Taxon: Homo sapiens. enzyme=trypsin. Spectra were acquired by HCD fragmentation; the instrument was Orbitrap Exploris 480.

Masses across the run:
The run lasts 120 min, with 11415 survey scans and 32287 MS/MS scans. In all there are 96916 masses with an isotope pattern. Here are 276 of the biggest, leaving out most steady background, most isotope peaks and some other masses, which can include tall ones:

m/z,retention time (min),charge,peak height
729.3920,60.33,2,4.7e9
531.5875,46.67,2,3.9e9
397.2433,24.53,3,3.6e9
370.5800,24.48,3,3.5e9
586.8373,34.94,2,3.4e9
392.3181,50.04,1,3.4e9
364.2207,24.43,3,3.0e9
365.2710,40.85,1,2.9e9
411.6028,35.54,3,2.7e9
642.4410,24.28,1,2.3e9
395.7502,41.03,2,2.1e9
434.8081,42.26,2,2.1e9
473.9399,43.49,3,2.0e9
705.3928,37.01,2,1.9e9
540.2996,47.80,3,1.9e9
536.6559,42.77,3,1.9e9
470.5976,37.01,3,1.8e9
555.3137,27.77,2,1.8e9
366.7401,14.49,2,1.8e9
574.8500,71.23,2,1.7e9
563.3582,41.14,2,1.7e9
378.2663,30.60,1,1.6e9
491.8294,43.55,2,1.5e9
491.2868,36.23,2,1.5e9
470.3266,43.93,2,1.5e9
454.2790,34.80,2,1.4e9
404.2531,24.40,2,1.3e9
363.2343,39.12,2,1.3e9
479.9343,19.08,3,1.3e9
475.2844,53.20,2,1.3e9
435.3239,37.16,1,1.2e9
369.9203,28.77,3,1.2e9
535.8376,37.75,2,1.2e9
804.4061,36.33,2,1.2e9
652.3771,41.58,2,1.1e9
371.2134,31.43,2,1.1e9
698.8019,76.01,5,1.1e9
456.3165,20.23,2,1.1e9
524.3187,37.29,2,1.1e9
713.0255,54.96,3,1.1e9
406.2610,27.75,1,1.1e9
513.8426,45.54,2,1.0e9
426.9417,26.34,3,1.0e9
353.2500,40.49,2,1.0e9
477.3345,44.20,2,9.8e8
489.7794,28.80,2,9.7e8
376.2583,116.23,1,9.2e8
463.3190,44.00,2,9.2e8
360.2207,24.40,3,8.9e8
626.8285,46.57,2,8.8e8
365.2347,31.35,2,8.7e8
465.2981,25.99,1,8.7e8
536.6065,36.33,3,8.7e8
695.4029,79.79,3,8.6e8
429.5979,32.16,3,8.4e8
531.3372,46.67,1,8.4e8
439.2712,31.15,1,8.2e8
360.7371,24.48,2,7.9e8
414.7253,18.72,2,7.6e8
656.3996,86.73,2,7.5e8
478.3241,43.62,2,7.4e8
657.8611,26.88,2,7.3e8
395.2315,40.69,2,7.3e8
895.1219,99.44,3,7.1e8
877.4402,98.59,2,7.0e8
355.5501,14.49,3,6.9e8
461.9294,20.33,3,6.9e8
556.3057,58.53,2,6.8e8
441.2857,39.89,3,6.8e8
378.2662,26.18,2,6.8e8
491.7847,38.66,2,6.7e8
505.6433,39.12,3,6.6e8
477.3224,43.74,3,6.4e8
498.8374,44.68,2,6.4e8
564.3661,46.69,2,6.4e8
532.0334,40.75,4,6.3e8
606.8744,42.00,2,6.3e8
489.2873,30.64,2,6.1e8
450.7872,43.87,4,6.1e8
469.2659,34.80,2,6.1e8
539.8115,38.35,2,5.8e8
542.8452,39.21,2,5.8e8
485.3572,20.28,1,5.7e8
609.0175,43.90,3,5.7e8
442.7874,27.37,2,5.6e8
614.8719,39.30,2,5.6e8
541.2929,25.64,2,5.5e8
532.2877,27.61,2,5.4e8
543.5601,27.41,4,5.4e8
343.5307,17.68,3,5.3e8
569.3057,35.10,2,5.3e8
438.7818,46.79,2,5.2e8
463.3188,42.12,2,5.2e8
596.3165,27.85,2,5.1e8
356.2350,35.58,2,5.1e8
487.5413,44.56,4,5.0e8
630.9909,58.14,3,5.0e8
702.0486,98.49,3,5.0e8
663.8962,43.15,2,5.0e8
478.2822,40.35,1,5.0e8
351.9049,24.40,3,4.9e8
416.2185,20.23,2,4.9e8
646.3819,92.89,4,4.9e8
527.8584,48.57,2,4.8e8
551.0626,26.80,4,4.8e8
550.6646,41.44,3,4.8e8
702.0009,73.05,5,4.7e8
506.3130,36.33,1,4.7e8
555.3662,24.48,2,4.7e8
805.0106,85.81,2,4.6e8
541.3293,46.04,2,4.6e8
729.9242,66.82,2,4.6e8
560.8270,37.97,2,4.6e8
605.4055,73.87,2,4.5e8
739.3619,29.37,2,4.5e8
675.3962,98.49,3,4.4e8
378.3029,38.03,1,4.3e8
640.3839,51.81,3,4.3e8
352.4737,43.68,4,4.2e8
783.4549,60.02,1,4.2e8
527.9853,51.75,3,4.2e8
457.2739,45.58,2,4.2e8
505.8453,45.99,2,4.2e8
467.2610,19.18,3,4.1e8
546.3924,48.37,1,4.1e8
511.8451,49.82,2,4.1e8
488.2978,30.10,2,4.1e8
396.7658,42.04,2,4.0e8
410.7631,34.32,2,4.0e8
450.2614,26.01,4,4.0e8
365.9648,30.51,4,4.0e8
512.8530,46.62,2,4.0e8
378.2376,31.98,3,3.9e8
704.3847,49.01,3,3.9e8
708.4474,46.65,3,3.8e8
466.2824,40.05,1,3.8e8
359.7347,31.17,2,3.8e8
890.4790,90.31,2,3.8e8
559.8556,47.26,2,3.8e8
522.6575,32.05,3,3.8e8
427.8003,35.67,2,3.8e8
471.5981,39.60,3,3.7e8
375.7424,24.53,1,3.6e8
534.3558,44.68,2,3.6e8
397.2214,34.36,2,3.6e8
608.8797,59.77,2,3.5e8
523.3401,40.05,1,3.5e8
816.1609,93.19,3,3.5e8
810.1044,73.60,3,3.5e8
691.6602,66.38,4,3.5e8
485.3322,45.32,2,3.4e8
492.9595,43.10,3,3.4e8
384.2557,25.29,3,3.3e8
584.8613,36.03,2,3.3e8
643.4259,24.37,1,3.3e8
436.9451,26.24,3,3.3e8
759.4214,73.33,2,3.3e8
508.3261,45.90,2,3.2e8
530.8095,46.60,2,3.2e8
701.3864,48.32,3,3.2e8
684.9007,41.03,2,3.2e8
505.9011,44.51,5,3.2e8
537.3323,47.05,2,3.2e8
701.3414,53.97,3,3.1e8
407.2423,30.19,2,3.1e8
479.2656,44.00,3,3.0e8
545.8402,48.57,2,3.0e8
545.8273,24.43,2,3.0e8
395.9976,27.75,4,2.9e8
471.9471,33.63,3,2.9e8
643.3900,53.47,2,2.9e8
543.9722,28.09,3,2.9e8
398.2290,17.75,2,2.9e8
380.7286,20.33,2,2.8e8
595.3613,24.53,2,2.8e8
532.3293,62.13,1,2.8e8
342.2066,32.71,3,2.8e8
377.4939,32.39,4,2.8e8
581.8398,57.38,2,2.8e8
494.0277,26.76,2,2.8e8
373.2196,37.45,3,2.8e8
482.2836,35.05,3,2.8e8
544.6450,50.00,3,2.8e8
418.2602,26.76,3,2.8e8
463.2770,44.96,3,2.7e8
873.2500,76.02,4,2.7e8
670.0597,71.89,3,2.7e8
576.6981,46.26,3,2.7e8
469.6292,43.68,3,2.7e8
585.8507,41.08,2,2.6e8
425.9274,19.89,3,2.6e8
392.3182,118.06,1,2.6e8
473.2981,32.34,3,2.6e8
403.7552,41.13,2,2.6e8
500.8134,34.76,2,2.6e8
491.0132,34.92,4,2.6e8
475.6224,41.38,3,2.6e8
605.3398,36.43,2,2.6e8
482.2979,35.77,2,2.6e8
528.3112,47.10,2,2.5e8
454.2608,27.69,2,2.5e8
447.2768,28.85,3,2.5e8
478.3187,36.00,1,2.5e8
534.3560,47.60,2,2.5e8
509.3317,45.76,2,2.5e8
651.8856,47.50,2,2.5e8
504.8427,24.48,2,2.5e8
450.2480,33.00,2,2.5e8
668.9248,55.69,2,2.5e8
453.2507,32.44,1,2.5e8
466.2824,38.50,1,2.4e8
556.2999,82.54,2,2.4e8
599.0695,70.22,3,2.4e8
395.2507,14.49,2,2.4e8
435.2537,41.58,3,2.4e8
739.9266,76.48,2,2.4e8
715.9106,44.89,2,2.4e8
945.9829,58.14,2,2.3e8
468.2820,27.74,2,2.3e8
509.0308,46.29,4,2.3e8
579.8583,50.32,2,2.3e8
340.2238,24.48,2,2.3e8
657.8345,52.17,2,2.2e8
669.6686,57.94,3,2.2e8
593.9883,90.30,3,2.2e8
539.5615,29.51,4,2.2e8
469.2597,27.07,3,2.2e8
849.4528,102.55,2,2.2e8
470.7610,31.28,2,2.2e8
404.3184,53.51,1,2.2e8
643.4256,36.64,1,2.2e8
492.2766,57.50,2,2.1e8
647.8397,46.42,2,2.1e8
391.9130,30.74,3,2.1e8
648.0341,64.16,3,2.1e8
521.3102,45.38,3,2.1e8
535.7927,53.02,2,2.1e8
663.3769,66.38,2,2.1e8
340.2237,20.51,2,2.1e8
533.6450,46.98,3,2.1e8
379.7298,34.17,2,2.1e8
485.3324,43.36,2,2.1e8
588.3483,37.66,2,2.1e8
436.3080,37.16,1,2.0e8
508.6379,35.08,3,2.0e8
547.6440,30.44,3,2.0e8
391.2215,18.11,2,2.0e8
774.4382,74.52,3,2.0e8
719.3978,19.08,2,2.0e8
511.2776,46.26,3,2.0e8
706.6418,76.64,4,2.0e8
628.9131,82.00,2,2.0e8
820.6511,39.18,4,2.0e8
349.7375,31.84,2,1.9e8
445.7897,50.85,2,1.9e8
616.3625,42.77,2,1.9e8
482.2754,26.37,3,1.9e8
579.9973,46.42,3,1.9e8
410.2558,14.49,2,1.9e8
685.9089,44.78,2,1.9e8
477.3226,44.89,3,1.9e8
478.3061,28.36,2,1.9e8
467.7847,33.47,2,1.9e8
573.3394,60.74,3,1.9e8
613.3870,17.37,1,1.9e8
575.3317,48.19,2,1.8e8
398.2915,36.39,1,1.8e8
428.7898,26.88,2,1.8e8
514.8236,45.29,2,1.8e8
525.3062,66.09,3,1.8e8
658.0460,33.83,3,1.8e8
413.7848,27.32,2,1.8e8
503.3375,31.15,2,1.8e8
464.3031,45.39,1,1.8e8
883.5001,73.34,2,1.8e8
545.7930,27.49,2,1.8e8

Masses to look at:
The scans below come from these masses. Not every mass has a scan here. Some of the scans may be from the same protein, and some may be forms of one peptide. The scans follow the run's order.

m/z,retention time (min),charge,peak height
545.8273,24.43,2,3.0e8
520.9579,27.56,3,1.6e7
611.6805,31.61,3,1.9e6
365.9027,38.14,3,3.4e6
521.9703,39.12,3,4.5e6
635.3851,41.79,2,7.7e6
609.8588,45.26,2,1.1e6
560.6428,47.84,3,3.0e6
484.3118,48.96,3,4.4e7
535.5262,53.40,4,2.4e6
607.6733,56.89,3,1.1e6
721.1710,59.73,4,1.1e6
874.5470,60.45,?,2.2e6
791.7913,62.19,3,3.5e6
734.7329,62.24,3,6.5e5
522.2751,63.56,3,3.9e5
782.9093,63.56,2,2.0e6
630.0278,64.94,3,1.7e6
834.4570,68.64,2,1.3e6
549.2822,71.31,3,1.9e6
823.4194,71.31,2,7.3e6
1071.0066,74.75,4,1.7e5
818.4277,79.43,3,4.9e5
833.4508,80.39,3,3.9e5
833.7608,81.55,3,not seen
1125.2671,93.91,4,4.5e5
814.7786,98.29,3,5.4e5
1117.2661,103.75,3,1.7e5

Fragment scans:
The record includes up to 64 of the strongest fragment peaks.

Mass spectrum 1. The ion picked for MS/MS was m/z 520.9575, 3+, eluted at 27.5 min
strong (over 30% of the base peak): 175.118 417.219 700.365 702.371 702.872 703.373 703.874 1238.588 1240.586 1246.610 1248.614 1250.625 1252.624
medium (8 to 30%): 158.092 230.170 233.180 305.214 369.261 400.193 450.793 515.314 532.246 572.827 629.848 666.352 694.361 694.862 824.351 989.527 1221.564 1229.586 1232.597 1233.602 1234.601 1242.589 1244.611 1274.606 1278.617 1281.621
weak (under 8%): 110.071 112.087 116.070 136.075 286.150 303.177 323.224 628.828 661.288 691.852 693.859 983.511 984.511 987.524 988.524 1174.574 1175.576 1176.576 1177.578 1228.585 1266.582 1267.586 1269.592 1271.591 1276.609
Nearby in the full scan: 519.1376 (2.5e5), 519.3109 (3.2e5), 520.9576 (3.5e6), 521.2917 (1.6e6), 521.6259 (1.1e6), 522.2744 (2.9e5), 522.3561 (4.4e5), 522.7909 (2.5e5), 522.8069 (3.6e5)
Fragment matches: 175.118 = y1 | 303.177 = y2 | 417.219 = y3 | 532.246 = y4 | 661.288 = y5 | 824.351 = y6 | 369.261 = b1²⁺ | 450.793 = b2²⁺ | 515.314 = b3²⁺ | 572.827 = b4²⁺ | 629.848 = b5²⁺ | 158.092 = y1-NH3 | 286.150 = y2-NH3 | 400.193 = y3-NH3 | 112.087 = imm. R-NH3 | 136.075 = imm. Y | 305.214 = intact tag
Assignment: (tmtpro)-K(tmtpro)YEDNQR (confident)
From: Laminin subunit beta-1 (LAMB1, P07942)

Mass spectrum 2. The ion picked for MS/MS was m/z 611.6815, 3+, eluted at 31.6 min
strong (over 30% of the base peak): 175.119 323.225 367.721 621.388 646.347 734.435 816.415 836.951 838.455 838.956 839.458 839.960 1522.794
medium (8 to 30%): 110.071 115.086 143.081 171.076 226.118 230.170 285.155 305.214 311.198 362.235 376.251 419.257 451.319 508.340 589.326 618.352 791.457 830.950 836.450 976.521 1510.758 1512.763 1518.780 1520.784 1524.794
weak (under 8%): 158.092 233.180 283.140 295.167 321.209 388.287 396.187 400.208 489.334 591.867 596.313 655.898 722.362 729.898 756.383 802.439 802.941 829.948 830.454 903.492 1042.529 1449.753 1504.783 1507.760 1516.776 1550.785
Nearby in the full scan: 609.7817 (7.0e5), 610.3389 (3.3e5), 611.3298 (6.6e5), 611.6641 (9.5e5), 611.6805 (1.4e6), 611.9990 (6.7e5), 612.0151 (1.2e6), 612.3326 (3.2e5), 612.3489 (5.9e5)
Fragment matches: 175.119 = y1 | 376.251 = b1 | 489.334 = b2 | 591.867 = b6²⁺ | 655.898 = b7²⁺ | 158.092 = y1-NH3 | 305.214 = intact tag
Assignment: (tmtpro)-ALSSSK(tmtpro)QSSSSR (fairly confident)
From: Activated RNA polymerase II transcriptional coactivator p15 (SUB1, P53999)

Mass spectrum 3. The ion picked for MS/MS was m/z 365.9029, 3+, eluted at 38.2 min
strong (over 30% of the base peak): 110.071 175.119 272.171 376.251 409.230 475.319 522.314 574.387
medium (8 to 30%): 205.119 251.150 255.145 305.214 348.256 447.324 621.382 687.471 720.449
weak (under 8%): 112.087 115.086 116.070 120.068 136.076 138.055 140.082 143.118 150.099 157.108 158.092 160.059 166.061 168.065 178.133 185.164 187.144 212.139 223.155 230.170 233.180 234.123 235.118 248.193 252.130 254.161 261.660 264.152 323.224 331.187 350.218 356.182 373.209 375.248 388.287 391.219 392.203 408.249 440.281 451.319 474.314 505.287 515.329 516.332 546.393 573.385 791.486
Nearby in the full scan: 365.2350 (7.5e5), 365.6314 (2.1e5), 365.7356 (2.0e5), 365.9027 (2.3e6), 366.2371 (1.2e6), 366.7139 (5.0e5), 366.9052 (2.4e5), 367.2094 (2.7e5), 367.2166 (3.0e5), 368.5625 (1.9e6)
Fragment matches: 175.119 = y1 | 272.171 = y2 | 409.230 = y3 | 205.119 = y3²⁺ | 522.314 = y4 | 261.660 = y4²⁺ | 621.382 = y5 | 720.449 = y6 | 376.251 = b1 | 475.319 = b2 | 574.387 = b3 | 687.471 = b4 | 157.108 = y1-H2O | 158.092 = y1-NH3 | 254.161 = y2-H2O | 255.145 = y2-NH3 | 391.219 = y3-H2O | 392.203 = y3-NH3 | 505.287 = y4-NH3 | 348.256 = a1 | 447.324 = a2 | 546.393 = a3 | 223.155 = internal LH-CO | 235.118 = internal HP | 251.150 = internal LH | 350.218 = internal VLH | 110.071 = imm. H | 112.087 = imm. R-NH3 | 305.214 = intact tag
Assignment: (tmtpro)-AVVLHPR (confident)
From: Pleiotropic regulator 1 (PLRG1, O43660)

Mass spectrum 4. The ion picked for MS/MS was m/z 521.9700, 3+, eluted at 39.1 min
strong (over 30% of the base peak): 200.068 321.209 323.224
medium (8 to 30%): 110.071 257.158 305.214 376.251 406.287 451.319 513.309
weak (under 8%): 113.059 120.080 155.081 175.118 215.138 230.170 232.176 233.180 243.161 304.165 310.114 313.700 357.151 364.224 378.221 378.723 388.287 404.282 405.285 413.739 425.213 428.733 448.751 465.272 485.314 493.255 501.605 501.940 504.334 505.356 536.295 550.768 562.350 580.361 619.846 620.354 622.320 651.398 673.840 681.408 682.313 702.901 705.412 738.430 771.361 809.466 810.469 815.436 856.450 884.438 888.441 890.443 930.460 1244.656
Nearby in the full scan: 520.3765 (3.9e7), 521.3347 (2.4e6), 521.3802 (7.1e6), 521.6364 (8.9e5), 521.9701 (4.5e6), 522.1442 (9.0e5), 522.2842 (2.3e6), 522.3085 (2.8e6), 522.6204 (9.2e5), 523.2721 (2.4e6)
Fragment matches: 451.319 = y1 | 580.361 = y2 | 651.398 = y3 | 738.430 = y4 | 809.466 = y5 | 376.251 = b1 | 513.309 = b2 | 257.158 = b2²⁺ | 313.700 = b3²⁺ | 378.221 = b4²⁺ | 413.739 = b5²⁺ | 562.350 = y2-H2O | 485.314 = a2 | 110.071 = imm. H | 305.214 = intact tag
Assignment: (tmtpro)-AHLEASAEK(tmtpro) (confident)
From: Utrophin (UTRN, P46939)

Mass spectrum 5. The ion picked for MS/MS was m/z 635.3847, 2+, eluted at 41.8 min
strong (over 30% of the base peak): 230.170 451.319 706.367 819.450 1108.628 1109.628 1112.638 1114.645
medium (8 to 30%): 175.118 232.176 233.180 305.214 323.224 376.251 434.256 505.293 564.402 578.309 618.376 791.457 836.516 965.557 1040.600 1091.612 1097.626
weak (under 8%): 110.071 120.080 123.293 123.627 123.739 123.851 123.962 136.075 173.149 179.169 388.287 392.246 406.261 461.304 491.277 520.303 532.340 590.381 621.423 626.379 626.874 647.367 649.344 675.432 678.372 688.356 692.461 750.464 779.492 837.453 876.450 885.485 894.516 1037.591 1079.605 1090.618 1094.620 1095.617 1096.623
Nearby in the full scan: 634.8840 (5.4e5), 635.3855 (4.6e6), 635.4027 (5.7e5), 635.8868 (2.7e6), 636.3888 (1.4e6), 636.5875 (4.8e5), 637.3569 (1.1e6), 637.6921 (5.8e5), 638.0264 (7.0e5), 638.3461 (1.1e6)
Fragment matches: 451.319 = y1 | 564.402 = y2 | 621.423 = y3 | 692.461 = y4 | 779.492 = y5 | 836.516 = y6 | 434.256 = b1 | 491.277 = b2 | 578.309 = b3 | 649.344 = b4 | 706.367 = b5 | 819.450 = b6 | 675.432 = y4-NH3 | 688.356 = b5-H2O | 406.261 = a1 | 678.372 = a5 | 791.457 = a6 | 626.379 = prec-H2O²⁺ | 626.874 = prec-NH3²⁺ | 305.214 = intact tag
Assignment: (tmtpro)-Q(deam)GSAGIK(tmtpro) (tentative); else (tmtpro)-Q(deam)GASGIK(tmtpro) (doubtful)
The order of two neighbouring residues is in doubt.

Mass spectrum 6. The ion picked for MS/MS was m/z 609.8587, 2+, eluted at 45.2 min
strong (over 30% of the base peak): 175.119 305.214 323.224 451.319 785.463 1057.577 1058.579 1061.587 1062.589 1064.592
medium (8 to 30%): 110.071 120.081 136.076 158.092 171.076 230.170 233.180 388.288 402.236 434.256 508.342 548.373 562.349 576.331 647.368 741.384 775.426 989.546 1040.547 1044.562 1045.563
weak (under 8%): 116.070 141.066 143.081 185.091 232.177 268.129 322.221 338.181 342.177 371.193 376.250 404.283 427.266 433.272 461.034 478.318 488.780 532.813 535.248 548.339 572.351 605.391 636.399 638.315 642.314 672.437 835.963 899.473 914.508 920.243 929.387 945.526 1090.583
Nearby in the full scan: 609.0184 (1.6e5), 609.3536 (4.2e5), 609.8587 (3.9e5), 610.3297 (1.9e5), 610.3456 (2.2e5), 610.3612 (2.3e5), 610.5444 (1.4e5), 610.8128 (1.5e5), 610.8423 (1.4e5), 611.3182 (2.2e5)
Fragment matches: 175.119 = y1 | 572.351 = y5 | 785.463 = y8 | 434.256 = b1 | 576.331 = b3 | 647.368 = b4 | 775.426 = b5 | 945.526 = b7 | 158.092 = y1-NH3 | 427.266 = y4-NH3 | 548.339 = a3 | 305.214 = intact tag
Assignment: (tmtpro)-EAAAQIGVR (confident)
From: Neurogenic locus notch homolog protein 3 (NOTCH3, Q9UM47)

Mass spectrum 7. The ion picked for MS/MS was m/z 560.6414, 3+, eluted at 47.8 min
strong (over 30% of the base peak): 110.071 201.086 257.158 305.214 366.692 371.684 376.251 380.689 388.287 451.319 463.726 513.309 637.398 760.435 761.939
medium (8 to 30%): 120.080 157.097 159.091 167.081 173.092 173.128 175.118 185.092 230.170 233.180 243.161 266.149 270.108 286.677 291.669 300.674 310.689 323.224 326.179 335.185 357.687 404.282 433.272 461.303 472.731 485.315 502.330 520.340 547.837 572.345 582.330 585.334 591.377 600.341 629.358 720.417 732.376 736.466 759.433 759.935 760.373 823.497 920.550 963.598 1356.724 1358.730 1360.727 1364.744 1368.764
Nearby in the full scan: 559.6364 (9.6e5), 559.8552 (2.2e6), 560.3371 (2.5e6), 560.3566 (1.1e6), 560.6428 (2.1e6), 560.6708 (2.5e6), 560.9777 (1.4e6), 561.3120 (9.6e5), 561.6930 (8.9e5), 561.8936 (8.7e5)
Fragment matches: 451.319 = y1 | 637.398 = y2 | 736.466 = y3 | 823.497 = y4 | 920.550 = y5 | 376.251 = b1 | 513.309 = b2 | 257.158 = b2²⁺ | 600.341 = b3 | 300.674 = b3²⁺ | 760.373 = b4 | 380.689 = b4²⁺ | 472.731 = b6²⁺ | 310.689 = y2-NH3²⁺ | 582.330 = b3-H2O | 291.669 = b3-H2O²⁺ | 371.684 = b4-H2O²⁺ | 463.726 = b6-H2O²⁺ | 485.315 = a2 | 572.345 = a3 | 732.376 = a4 | 157.097 = internal PS-CO | 167.081 = internal PS-H2O | 185.092 = internal PS | 110.071 = imm. H | 159.091 = imm. W | 305.214 = intact tag
Assignment: (tmtpro)-AHSC(cam)PSVWK(tmtpro) (confident)
From: Vitamin K-dependent protein S (PROS1, P07225)

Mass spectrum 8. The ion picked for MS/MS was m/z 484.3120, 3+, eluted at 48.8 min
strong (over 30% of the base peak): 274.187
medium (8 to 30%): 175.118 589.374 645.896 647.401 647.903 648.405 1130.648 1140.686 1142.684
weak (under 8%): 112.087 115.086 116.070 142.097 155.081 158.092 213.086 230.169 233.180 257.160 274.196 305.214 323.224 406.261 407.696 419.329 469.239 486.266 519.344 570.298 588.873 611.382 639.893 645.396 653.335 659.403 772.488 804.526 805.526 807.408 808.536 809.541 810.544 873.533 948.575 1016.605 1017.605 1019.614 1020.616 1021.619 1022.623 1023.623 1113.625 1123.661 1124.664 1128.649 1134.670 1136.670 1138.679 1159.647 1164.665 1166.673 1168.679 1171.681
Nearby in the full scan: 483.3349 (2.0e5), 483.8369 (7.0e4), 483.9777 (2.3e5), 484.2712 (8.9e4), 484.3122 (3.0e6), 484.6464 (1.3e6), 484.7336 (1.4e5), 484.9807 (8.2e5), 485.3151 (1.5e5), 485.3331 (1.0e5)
Fragment matches: 175.118 = y1 | 274.187 = y2 | 406.261 = b1 | 519.344 = b2 | 589.374 = b5²⁺ | 158.092 = y1-NH3 | 257.160 = y2-NH3 | 659.403 = internal K(tmtpro)PE | 772.488 = internal LK(tmtpro)PE | 112.087 = imm. R-NH3 | 305.214 = intact tag
Assignment: (tmtpro)-TLK(tmtpro)PEVR (leaning)
From: E3 SUMO-protein ligase PIAS4 (PIAS4, Q8N2W9), if the peptide is right

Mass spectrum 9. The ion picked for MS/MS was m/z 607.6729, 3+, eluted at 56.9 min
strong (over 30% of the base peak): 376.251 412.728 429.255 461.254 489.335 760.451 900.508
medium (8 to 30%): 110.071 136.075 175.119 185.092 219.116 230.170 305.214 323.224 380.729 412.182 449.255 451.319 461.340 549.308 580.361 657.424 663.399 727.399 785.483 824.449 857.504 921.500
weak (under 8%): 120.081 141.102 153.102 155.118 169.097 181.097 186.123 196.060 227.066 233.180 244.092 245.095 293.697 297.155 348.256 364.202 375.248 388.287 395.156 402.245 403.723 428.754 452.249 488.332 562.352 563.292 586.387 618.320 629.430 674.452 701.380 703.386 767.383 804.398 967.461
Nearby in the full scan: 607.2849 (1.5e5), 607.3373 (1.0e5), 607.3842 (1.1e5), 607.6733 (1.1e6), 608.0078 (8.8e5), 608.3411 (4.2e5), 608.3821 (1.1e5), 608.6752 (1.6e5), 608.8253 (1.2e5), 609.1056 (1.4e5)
Fragment matches: 451.319 = y1 | 580.361 = y2 | 727.399 = y3 | 364.202 = y3²⁺ | 824.449 = y4 | 412.728 = y4²⁺ | 921.500 = y5 | 461.254 = y5²⁺ | 618.320 = y8²⁺ | 376.251 = b1 | 489.335 = b2 | 586.387 = b3 | 657.424 = b4 | 785.483 = b5 | 900.508 = b6 | 562.352 = y2-H2O | 663.399 = y3-CH4SO | 760.451 = y4-CH4SO | 380.729 = y4-CH4SO²⁺ | 403.723 = y4-H2O²⁺ | 857.504 = y5-CH4SO | 429.255 = y5-CH4SO²⁺ | 452.249 = y5-H2O²⁺ | 348.256 = a1 | 461.340 = a2 | 629.430 = a4 | 141.102 = internal PA-CO | 169.097 = internal PA | 244.092 = internal QD | 245.095 = internal PM(ox) | 297.155 = internal PAQ | 412.182 = internal PAQD | 305.214 = intact tag
Assignment: (tmtpro)-ALPAQDPPM(ox)EK(tmtpro) (confident)
From: Heat shock protein beta-7 (HSPB7, Q9UBY9)

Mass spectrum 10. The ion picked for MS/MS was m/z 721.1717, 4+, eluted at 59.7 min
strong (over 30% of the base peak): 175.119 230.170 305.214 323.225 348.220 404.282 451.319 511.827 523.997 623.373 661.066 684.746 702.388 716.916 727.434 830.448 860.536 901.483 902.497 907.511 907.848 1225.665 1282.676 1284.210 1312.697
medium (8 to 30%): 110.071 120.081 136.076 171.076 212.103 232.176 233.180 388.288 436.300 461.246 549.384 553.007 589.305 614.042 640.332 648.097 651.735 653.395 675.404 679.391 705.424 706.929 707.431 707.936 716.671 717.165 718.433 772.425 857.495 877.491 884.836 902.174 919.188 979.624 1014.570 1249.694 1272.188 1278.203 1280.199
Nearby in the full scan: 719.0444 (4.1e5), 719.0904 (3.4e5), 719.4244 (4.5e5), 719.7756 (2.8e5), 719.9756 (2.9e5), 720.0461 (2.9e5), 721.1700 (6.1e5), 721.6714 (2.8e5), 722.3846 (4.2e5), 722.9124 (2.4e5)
Fragment matches: 175.119 = y1 | 461.246 = y4 | 589.305 = y5 | 702.388 = y6 | 830.448 = y7 | 901.483 = y8 | 1014.570 = y9 | 1225.665 = y11 | 1312.697 = y12 | 404.282 = b1 | 511.827 = b4²⁺ | 523.997 = b6³⁺ | 553.007 = b7³⁺ | 623.373 = b9³⁺ | 661.066 = b10³⁺ | 684.746 = b11³⁺ | 727.434 = b12³⁺ | 716.671 = prec-H2O⁴⁺ | 716.916 = prec-NH3⁴⁺ | 305.214 = intact tag | 717.165 = prec-NH3⁴⁺ 13C
Assignment: (tmtpro)-VK(tmtpro)ADK(tmtpro)DSPNLAQLQQASR (confident)
From: Huntingtin-interacting protein 1 (HIP1, O00291)

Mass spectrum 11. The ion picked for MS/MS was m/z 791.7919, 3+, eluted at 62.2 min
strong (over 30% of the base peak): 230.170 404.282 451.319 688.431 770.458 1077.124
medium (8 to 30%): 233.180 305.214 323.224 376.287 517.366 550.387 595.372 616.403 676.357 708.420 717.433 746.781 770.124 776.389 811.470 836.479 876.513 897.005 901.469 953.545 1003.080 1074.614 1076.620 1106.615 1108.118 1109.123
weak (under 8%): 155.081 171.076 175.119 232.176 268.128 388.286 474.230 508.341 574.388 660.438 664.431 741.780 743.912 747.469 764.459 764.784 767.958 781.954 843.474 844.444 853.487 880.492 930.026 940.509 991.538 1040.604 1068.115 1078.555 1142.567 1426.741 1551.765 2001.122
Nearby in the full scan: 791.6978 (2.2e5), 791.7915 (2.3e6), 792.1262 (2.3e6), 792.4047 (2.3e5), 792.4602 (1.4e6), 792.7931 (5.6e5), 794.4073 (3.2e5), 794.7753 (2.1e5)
Fragment matches: none
Assignment: unknown

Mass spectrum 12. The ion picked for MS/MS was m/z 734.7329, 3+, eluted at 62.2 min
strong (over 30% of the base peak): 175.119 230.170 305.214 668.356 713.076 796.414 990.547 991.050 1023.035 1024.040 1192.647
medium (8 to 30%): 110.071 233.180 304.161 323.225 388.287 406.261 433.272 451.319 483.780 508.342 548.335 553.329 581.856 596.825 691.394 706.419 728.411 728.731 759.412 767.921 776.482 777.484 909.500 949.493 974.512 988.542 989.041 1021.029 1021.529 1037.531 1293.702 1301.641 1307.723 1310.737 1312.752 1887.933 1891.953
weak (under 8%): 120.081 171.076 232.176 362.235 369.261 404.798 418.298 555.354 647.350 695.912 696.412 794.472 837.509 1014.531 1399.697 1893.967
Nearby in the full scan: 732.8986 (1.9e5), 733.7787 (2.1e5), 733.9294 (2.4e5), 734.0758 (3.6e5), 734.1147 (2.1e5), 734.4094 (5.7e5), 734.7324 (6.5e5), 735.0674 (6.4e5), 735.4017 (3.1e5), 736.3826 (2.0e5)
Fragment matches: 175.119 = y1 | 837.509 = y4 | 483.780 = y5²⁺ | 1192.647 = y7 | 596.825 = y7²⁺ | 1293.702 = y8 | 647.350 = y8²⁺ | 767.921 = y10²⁺ | 406.261 = b1 | 553.329 = b2 | 668.356 = b3 | 796.414 = b4 | 909.500 = b5 | 759.412 = y10-NH3²⁺ | 728.731 = prec-H2O³⁺ | 120.081 = imm. F | 305.214 = intact tag
Assignment: (tmtpro)-TFDQLTPEESK(tmtpro)E(me)R (tentative); else (tmtpro)-TFDQLTPEE(me)SK(tmtpro)ER (doubtful)
The peaks do not settle the modification site.
From: Calumenin (CALU, O43852), if the peptide is right

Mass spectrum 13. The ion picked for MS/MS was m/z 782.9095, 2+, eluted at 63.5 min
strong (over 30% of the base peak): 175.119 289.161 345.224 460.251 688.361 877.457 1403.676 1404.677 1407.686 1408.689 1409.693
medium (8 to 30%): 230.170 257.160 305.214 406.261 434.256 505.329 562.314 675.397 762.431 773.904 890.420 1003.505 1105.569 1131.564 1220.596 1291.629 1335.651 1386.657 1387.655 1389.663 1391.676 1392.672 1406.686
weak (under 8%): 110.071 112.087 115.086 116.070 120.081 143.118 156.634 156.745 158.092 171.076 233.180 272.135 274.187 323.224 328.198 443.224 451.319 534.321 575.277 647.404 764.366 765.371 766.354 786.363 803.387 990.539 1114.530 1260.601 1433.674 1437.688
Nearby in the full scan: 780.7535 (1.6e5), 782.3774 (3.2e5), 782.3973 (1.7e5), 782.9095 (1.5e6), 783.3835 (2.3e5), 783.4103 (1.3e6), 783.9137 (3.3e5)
Fragment matches: 175.119 = y1 | 274.187 = y2 | 345.224 = y3 | 460.251 = y4 | 575.277 = y5 | 688.361 = y6 | 803.387 = y7 | 890.420 = y8 | 1003.505 = y9 | 1131.564 = y10 | 434.256 = b1 | 562.314 = b2 | 675.397 = b3 | 762.431 = b4 | 877.457 = b5 | 990.539 = b6 | 1105.569 = b7 | 1220.596 = b8 | 1291.629 = b9 | 158.092 = y1-NH3 | 257.160 = y2-NH3 | 328.198 = y3-NH3 | 443.224 = y4-NH3 | 786.363 = y7-NH3 | 1114.530 = y10-NH3 | 406.261 = a1 | 534.321 = a2 | 647.404 = a3 | 773.904 = prec-H2O²⁺ | 112.087 = imm. R-NH3 | 305.214 = intact tag
Assignment: (tmtpro)-EQISDIDDAVR (confident)
From: Activated RNA polymerase II transcriptional coactivator p15 (SUB1, P53999)

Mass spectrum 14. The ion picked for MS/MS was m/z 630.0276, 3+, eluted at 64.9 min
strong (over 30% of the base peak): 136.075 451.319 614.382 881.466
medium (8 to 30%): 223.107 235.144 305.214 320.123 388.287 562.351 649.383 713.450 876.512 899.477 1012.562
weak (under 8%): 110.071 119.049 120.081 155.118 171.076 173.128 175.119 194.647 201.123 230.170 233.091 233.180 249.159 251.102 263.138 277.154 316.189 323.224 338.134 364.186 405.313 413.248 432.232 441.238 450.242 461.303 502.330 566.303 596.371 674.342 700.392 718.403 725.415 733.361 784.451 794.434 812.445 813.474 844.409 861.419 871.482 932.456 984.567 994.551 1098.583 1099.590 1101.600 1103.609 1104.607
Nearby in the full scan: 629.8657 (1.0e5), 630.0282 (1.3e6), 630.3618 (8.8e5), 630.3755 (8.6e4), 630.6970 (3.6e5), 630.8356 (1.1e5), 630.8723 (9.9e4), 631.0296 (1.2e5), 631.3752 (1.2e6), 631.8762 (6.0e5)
Fragment matches: 451.319 = y1 | 614.382 = y2 | 713.450 = y3 | 876.512 = y4 | 562.351 = b2 | 649.383 = b3 | 812.445 = b4 | 899.477 = b5 | 450.242 = b5²⁺ | 1012.562 = b6 | 596.371 = y2-H2O | 316.189 = b3-H2O²⁺ | 794.434 = b4-H2O | 881.466 = b5-H2O | 441.238 = b5-H2O²⁺ | 994.551 = b6-H2O | 405.313 = a1 | 784.451 = a4 | 871.482 = a5 | 984.567 = a6 | 173.128 = internal SI-CO | 201.123 = internal SI | 223.107 = internal SY-CO | 233.091 = internal SY-H2O | 235.144 = internal YV-CO | 249.159 = internal IY-CO | 251.102 = internal SY | 263.138 = internal YV | 277.154 = internal IY | 320.123 = internal SYS-H2O | 338.134 = internal SYS | 364.186 = internal YSI | 136.075 = imm. Y | 305.214 = intact tag
Assignment: K(tmtpro)ESYSIYVYK(tmtpro) (fairly confident)
From: Histone H2B type 1-O (H2BC17, P23527) (or a close relative)

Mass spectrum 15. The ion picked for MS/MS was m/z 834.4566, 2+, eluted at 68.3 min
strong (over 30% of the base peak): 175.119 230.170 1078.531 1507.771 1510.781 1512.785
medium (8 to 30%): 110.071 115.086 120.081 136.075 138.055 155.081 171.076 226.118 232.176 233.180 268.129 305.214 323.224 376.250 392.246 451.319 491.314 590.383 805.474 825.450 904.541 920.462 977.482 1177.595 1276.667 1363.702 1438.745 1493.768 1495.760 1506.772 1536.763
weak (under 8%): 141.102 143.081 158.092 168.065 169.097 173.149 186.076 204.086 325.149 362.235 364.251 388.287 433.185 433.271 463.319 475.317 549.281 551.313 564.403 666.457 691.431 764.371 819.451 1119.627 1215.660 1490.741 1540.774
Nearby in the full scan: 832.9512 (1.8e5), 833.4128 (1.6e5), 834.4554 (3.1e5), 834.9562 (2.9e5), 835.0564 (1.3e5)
Fragment matches: 175.119 = y1 | 549.281 = y5 | 764.371 = y7 | 920.462 = y9 | 977.482 = y10 | 1078.531 = y11 | 1177.595 = y12 | 1276.667 = y13 | 392.246 = b1 | 491.314 = b2 | 590.383 = b3 | 691.431 = b4 | 805.474 = b6 | 904.541 = b7 | 1119.627 = b9 | 158.092 = y1-NH3 | 433.185 = y4-NH3 | 364.251 = a1 | 463.319 = a2 | 825.450 = prec-H2O²⁺ | 305.214 = intact tag
Assignment: (tmtpro)-SVVTGGVQSVMGSR (confident)
From: Perilipin-3 (PLIN3, O60664)

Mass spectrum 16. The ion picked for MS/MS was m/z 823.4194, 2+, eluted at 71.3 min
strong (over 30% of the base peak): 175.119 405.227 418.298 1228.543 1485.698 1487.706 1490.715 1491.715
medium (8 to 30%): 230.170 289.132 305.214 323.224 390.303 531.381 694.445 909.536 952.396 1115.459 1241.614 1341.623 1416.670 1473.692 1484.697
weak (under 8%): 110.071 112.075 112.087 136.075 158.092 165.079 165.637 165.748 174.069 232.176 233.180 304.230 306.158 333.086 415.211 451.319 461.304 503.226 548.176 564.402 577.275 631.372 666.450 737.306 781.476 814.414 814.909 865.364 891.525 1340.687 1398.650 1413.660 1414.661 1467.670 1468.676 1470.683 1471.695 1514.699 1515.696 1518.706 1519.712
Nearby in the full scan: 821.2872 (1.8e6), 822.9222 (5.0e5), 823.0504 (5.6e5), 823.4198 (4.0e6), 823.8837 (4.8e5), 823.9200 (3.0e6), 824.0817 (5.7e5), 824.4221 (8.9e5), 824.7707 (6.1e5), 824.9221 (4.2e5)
Fragment matches: 175.119 = y1 | 306.158 = y2 | 405.227 = y3 | 577.275 = y5 | 737.306 = y6 | 865.364 = y7 | 952.396 = y8 | 1115.459 = y9 | 1228.543 = y10 | 418.298 = b1 | 531.381 = b2 | 694.445 = b3 | 781.476 = b4 | 909.536 = b5 | 1241.614 = b8 | 1340.687 = b9 | 158.092 = y1-NH3 | 289.132 = y2-NH3 | 503.226 = y4-NH3 | 891.525 = b5-H2O | 390.303 = a1 | 666.450 = a3 | 814.414 = prec-H2O²⁺ | 814.909 = prec-NH3²⁺ | 333.086 = internal C(cam)GD | 112.087 = imm. R-NH3 | 136.075 = imm. Y | 305.214 = intact tag
Assignment: (tmtpro)-ILYSQC(cam)GDVMR (confident)
From: Myosin light polypeptide 6 (MYL6, P60660) (or a close relative)

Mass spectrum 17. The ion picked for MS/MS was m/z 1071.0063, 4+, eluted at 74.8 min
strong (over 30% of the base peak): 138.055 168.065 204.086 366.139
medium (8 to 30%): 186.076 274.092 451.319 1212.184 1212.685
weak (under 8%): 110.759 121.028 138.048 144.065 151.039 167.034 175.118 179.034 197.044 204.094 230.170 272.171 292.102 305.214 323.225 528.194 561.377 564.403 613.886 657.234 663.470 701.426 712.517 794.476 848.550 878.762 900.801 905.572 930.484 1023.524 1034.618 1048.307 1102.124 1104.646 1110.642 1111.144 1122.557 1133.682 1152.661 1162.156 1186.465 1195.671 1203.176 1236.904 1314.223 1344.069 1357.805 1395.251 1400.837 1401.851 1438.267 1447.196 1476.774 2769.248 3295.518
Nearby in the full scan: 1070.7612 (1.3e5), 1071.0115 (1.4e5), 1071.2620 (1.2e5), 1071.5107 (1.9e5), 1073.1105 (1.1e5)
Fragment matches: 451.319 = y1 | 564.403 = y2 | 663.470 = y3 | 848.550 = y5 | 905.572 = y6 | 1034.618 = y7 | 1133.682 = y8 | 1400.837 = y11 | 138.055 = HexNAc fragment | 144.065 = HexNAc fragment | 168.065 = HexNAc-2H2O | 186.076 = HexNAc-H2O | 204.086 = HexNAc | 366.139 = HexHexNAc | 528.194 = Hex2HexNAc | 1110.642 = Y0²⁺ | 1212.184 = Y1²⁺ | 305.214 = intact tag | 1111.144 = Y0²⁺ 13C | 1212.685 = Y1²⁺ 13C | 1401.851 = y11 13C
Assignment: (tmtpro)-ANTTQPGIVEGGQVLK(tmtpro) carrying about 2061 Da of N-glycan of unsettled composition (fairly confident)
From: Integrin alpha-V (ITGAV, P06756)

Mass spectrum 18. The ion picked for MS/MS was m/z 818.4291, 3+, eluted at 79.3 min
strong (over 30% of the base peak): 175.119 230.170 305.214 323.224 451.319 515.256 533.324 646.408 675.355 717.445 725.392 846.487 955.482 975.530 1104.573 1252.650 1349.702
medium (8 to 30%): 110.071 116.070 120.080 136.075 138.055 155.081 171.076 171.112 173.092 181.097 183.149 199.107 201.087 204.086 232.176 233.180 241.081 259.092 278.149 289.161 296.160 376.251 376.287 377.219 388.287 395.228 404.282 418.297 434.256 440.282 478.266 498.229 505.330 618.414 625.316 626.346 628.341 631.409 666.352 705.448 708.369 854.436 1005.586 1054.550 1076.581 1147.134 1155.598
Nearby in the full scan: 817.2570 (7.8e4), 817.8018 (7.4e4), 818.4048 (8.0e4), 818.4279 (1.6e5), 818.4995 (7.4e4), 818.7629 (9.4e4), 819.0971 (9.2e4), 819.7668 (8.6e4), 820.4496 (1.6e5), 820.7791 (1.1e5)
Fragment matches: 175.119 = y1 | 289.161 = y2 | 515.256 = y4 | 628.341 = y5 | 725.392 = y6 | 854.436 = y7 | 955.482 = y8 | 1054.550 = y9 | 1155.598 = y10 | 1252.650 = y11 | 1349.702 = y12 | 675.355 = y12²⁺ | 434.256 = b1 | 533.324 = b2 | 646.408 = b3 | 717.445 = b4 | 846.487 = b5 | 975.530 = b6 | 1104.573 = b7 | 498.229 = y4-NH3 | 708.369 = y6-NH3 | 666.352 = y12-H2O²⁺ | 505.330 = a2 | 618.414 = a3 | 1076.581 = a7 | 171.112 = internal PT-CO | 173.092 = internal AE-CO | 181.097 = internal PT-H2O | 199.107 = internal PT | 201.087 = internal AE | 241.081 = internal EE-H2O | 259.092 = internal EE | 278.149 = internal PPT-H2O | 296.160 = internal PPT | 395.228 = internal PPTV | 625.316 = internal PPTVTE | 305.214 = intact tag
Assignment: (tmtpro)-EVIAEEEPPTVTEPLPENR (confident)
From: A-kinase anchor protein 12 (AKAP12, Q02952)

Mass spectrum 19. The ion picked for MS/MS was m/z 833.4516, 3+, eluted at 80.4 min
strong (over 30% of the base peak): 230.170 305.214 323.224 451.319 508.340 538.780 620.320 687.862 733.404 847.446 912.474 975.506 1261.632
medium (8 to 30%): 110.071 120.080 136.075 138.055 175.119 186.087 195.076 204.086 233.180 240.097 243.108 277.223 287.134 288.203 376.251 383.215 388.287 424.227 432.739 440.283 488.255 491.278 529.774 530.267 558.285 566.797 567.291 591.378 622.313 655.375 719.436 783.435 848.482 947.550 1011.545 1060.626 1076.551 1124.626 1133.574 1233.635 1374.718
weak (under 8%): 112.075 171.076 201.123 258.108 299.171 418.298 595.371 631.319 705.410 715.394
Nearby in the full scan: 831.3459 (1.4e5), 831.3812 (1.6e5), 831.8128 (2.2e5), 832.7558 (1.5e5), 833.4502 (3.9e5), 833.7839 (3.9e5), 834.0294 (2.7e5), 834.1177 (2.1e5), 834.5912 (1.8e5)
Fragment matches: 451.319 = y1 | 508.340 = y2 | 655.375 = y3 | 783.435 = y4 | 912.474 = y5 | 1011.545 = y6 | 1124.626 = y7 | 376.251 = b1 | 491.278 = b2 | 620.320 = b3 | 733.404 = b4 | 847.446 = b5 | 975.506 = b6 | 1076.551 = b7 | 1133.574 = b8 | 1261.632 = b9 | 1374.718 = b10 | 591.378 = y3-CH4SO | 719.436 = y4-CH4SO | 848.482 = y5-CH4SO | 947.550 = y6-CH4SO | 1060.626 = y7-CH4SO | 715.394 = b4-H2O | 705.410 = a4 | 1233.635 = a9 | 287.134 = internal QTG | 299.171 = internal GQI | 305.214 = intact tag
Assignment: (tmtpro)-ADELNQTGQILVEQM(ox)GK(tmtpro) (confident)
From: Utrophin (UTRN, P46939)

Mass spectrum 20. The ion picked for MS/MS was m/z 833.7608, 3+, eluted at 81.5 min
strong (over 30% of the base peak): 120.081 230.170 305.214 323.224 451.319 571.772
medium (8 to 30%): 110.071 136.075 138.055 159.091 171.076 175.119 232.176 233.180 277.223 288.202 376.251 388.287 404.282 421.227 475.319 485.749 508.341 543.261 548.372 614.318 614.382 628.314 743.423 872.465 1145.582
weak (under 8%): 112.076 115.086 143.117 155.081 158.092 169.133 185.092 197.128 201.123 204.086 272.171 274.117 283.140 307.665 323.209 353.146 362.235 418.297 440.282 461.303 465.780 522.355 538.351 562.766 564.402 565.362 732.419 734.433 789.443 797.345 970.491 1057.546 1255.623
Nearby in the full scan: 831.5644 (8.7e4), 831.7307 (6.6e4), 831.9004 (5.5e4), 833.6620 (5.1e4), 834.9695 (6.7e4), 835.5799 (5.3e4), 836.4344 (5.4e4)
Fragment matches: 451.319 = y1 | 614.382 = y2 | 743.423 = y3 | 872.465 = y4 | 1145.582 = y6 | 362.235 = b1 | 614.318 = b3 | 307.665 = b3²⁺ | 421.227 = b5²⁺ | 970.491 = b6 | 485.749 = b6²⁺ | 543.261 = b7²⁺ | 571.772 = b8²⁺ | 1255.623 = b9 | 628.314 = b9²⁺ | 562.766 = b8-H2O²⁺ | 110.071 = imm. H | 136.075 = imm. Y | 159.091 = imm. W | 305.214 = intact tag
Assignment: (tmtpro)-GHDLNEDGLVSWEEYK(tmtpro) (confident)
From: Calumenin (CALU, O43852)

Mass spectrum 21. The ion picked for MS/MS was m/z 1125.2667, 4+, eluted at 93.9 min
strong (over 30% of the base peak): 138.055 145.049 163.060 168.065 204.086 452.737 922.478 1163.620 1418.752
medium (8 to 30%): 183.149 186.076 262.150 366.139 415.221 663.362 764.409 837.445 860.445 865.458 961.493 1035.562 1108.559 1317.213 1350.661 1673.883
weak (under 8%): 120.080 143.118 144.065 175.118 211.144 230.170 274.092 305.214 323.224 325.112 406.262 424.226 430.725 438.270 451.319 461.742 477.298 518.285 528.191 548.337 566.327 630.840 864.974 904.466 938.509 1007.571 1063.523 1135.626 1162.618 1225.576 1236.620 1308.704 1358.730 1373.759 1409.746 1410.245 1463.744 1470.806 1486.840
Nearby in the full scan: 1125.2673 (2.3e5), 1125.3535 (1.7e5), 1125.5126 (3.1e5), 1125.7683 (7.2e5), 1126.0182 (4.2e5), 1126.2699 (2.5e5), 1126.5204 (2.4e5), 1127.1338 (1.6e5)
Fragment matches: 175.118 = y1 | 262.150 = y2 | 630.840 = y11²⁺ | 1470.806 = y13 | 406.262 = b1 | 477.298 = b2 | 548.337 = b3 | 663.362 = b4 | 764.409 = b5 | 865.458 = b6 | 922.478 = b7 | 1035.562 = b8 | 1163.620 = b9 | 1373.759 = b11 | 1486.840 = b12 | 904.466 = b7-H2O | 1007.571 = a8 | 1135.626 = a9 | 138.055 = HexNAc fragment | 144.065 = HexNAc fragment | 168.065 = HexNAc-2H2O | 186.076 = HexNAc-H2O | 204.086 = HexNAc | 366.139 = HexHexNAc | 528.191 = Hex2HexNAc | 1317.213 = Y0²⁺ | 1418.752 = Y1²⁺ | 183.149 = internal PI-CO | 211.144 = internal PI | 438.270 = internal PILN | 566.327 = internal PILNQ | 120.080 = imm. F | 305.214 = intact tag
Assignment: (tmtpro)-TAADTTGLQPILNQFTPANISR plus an N-glycan near 1865 Da; its composition is open (fairly confident)
From: Integrin alpha-V (ITGAV, P06756)

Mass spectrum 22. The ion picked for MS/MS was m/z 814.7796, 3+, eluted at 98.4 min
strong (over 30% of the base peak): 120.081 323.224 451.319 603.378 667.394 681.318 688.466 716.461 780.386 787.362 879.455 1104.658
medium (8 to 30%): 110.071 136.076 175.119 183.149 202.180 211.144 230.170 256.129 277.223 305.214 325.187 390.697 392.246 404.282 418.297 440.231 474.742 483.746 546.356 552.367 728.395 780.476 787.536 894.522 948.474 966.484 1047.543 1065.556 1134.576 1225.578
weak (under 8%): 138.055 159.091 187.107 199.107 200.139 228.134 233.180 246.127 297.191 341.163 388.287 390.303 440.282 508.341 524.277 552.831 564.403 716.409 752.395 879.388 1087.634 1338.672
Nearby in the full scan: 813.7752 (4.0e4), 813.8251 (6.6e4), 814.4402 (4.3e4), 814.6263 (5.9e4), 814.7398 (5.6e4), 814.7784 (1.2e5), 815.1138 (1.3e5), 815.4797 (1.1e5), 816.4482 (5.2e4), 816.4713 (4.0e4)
Fragment matches: 451.319 = y1 | 552.367 = y2 | 667.394 = y3 | 780.476 = y4 | 894.522 = y5 | 1104.658 = y7 | 552.831 = y7²⁺ | 392.246 = b1 | 681.318 = b3 | 780.386 = b4 | 879.455 = b5 | 966.484 = b6 | 1065.556 = b7 | 1225.578 = b8 | 1338.672 = b9 | 1087.634 = y7-NH3 | 948.474 = b6-H2O | 1047.543 = b7-H2O | 524.277 = a2 | 752.395 = a4 | 325.187 = internal PLN | 305.214 = intact tag
Assignment: (tmtpro)-SC(cam)EVVSVC(cam)LPLNLDTK(tmtpro) (confident)
From: Vitamin K-dependent protein S (PROS1, P07225)

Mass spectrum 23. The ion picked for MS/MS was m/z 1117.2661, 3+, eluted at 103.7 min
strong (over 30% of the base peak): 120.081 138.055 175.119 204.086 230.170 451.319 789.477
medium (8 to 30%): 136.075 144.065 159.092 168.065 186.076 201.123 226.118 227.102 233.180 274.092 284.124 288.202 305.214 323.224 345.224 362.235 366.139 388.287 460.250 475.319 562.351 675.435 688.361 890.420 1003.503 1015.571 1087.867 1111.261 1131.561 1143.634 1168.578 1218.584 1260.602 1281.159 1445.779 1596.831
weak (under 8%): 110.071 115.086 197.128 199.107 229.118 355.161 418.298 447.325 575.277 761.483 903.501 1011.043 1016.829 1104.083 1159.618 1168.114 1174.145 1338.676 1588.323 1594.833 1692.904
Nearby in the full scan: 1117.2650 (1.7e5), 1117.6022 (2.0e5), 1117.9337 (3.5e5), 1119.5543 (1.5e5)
Relative to scan 13, the neutral mass is about 1784.97 Da heavier. The peaks in common include scan 13's y1, y3, y4, y5, y6, y8, y9 and y10.
Fragment matches: 175.119 = y1 | 345.224 = y3 | 460.250 = y4 | 575.277 = y5 | 688.361 = y6 | 890.420 = y8 | 1003.503 = y9 | 1131.561 = y10 | 1260.602 = y11 | 1692.904 = y12 | 903.501 = y13²⁺ | 1011.043 = y15²⁺ | 1104.083 = y16²⁺ | 1168.114 = y17²⁺ | 1281.159 = y19²⁺ | 362.235 = b1 | 475.319 = b2 | 562.351 = b3 | 675.435 = b4 | 789.477 = b5 | 1015.571 = b7 | 1143.634 = b8 | 1174.145 = b15²⁺ | 1445.779 = b20²⁺ | 447.325 = a2 | 761.483 = a5 | 1111.261 = prec-H2O³⁺ | 199.107 = internal PE-CO | 201.123 = internal IS | 227.102 = internal PE | 229.118 = internal DI | 355.161 = internal PEQ | 159.092 = imm. W | 305.214 = intact tag
Assignment: (tmtpro)-GISLNPEQWSQLK(tmtpro)EQISDIDDAVR (confident)
From: Activated RNA polymerase II transcriptional coactivator p15 (SUB1, P53999)

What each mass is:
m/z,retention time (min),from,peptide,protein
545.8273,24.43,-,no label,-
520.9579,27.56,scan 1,(tmtpro)-K(tmtpro)YEDNQR,LAMB1
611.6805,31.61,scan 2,(tmtpro)-ALSSSK(tmtpro)QSSSSR,SUB1
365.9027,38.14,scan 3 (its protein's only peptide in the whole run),(tmtpro)-AVVLHPR,PLRG1 (rests on one peptide)
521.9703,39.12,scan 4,(tmtpro)-AHLEASAEK(tmtpro),UTRN
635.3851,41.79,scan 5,(tmtpro)-Q(deam)GSAGIK(tmtpro) (uncertain),-
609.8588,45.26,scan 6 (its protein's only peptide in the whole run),(tmtpro)-EAAAQIGVR,NOTCH3 (rests on one peptide)
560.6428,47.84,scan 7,(tmtpro)-AHSC(cam)PSVWK(tmtpro),PROS1
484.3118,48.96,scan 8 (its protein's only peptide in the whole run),(tmtpro)-TLK(tmtpro)PEVR (uncertain),"PIAS4, if the peptide is right (rests on one peptide)"
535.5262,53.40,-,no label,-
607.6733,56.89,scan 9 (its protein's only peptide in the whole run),(tmtpro)-ALPAQDPPM(ox)EK(tmtpro),HSPB7 (rests on one peptide)
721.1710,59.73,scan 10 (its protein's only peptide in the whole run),(tmtpro)-VK(tmtpro)ADK(tmtpro)DSPNLAQLQQASR,HIP1 (rests on one peptide)
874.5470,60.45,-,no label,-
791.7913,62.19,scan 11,no label,-
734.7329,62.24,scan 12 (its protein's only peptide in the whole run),(tmtpro)-TFDQLTPEESK(tmtpro)E(me)R (uncertain),"CALU, if the peptide is right (rests on one peptide)"
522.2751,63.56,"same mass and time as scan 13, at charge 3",(tmtpro)-EQISDIDDAVR,SUB1
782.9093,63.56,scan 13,(tmtpro)-EQISDIDDAVR,SUB1
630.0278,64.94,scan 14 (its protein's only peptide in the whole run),K(tmtpro)ESYSIYVYK(tmtpro),H2BC17 (or a close relative) (rests on one peptide)
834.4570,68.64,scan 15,(tmtpro)-SVVTGGVQSVMGSR,PLIN3
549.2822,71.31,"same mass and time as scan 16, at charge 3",(tmtpro)-ILYSQC(cam)GDVMR,MYL6 (or a close relative)
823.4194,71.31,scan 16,(tmtpro)-ILYSQC(cam)GDVMR,MYL6 (or a close relative)
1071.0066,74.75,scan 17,"(tmtpro)-ANTTQPGIVEGGQVLK(tmtpro) with an N-glycan of about 2061 Da, composition not settled",ITGAV
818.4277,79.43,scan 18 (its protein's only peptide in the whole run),(tmtpro)-EVIAEEEPPTVTEPLPENR,AKAP12 (rests on one peptide)
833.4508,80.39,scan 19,(tmtpro)-ADELNQTGQILVEQM(ox)GK(tmtpro),UTRN
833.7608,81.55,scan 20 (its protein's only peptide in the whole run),(tmtpro)-GHDLNEDGLVSWEEYK(tmtpro),CALU (rests on one peptide)
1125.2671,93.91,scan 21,(tmtpro)-TAADTTGLQPILNQFTPANISR plus an N-glycan near 1865 Da; its composition is open,ITGAV
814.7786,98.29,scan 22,(tmtpro)-SC(cam)EVVSVC(cam)LPLNLDTK(tmtpro),PROS1
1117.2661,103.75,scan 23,(tmtpro)-GISLNPEQWSQLK(tmtpro)EQISDIDDAVR,SUB1

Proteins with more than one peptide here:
- Scans 2, 13 and 23: 3 peptides of Activated RNA polymerase II transcriptional coactivator p15 (SUB1, P53999). These scans cover residues 48-59 and 102-125 of its 127 residues.
- Scans 4 and 19: 2 peptides of Utrophin (UTRN, P46939). These scans cover residues 745-761 and 2552-2560 of its 3433 residues.
- Scans 7 and 22: 2 peptides of Vitamin K-dependent protein S (PROS1, P07225). These scans cover residues 281-296 and 663-671 of its 676 residues.
- Scans 17 and 21: 2 peptides of Integrin alpha-V (ITGAV, P06756). These scans cover residues 73-88 and 597-618 of its 1048 residues.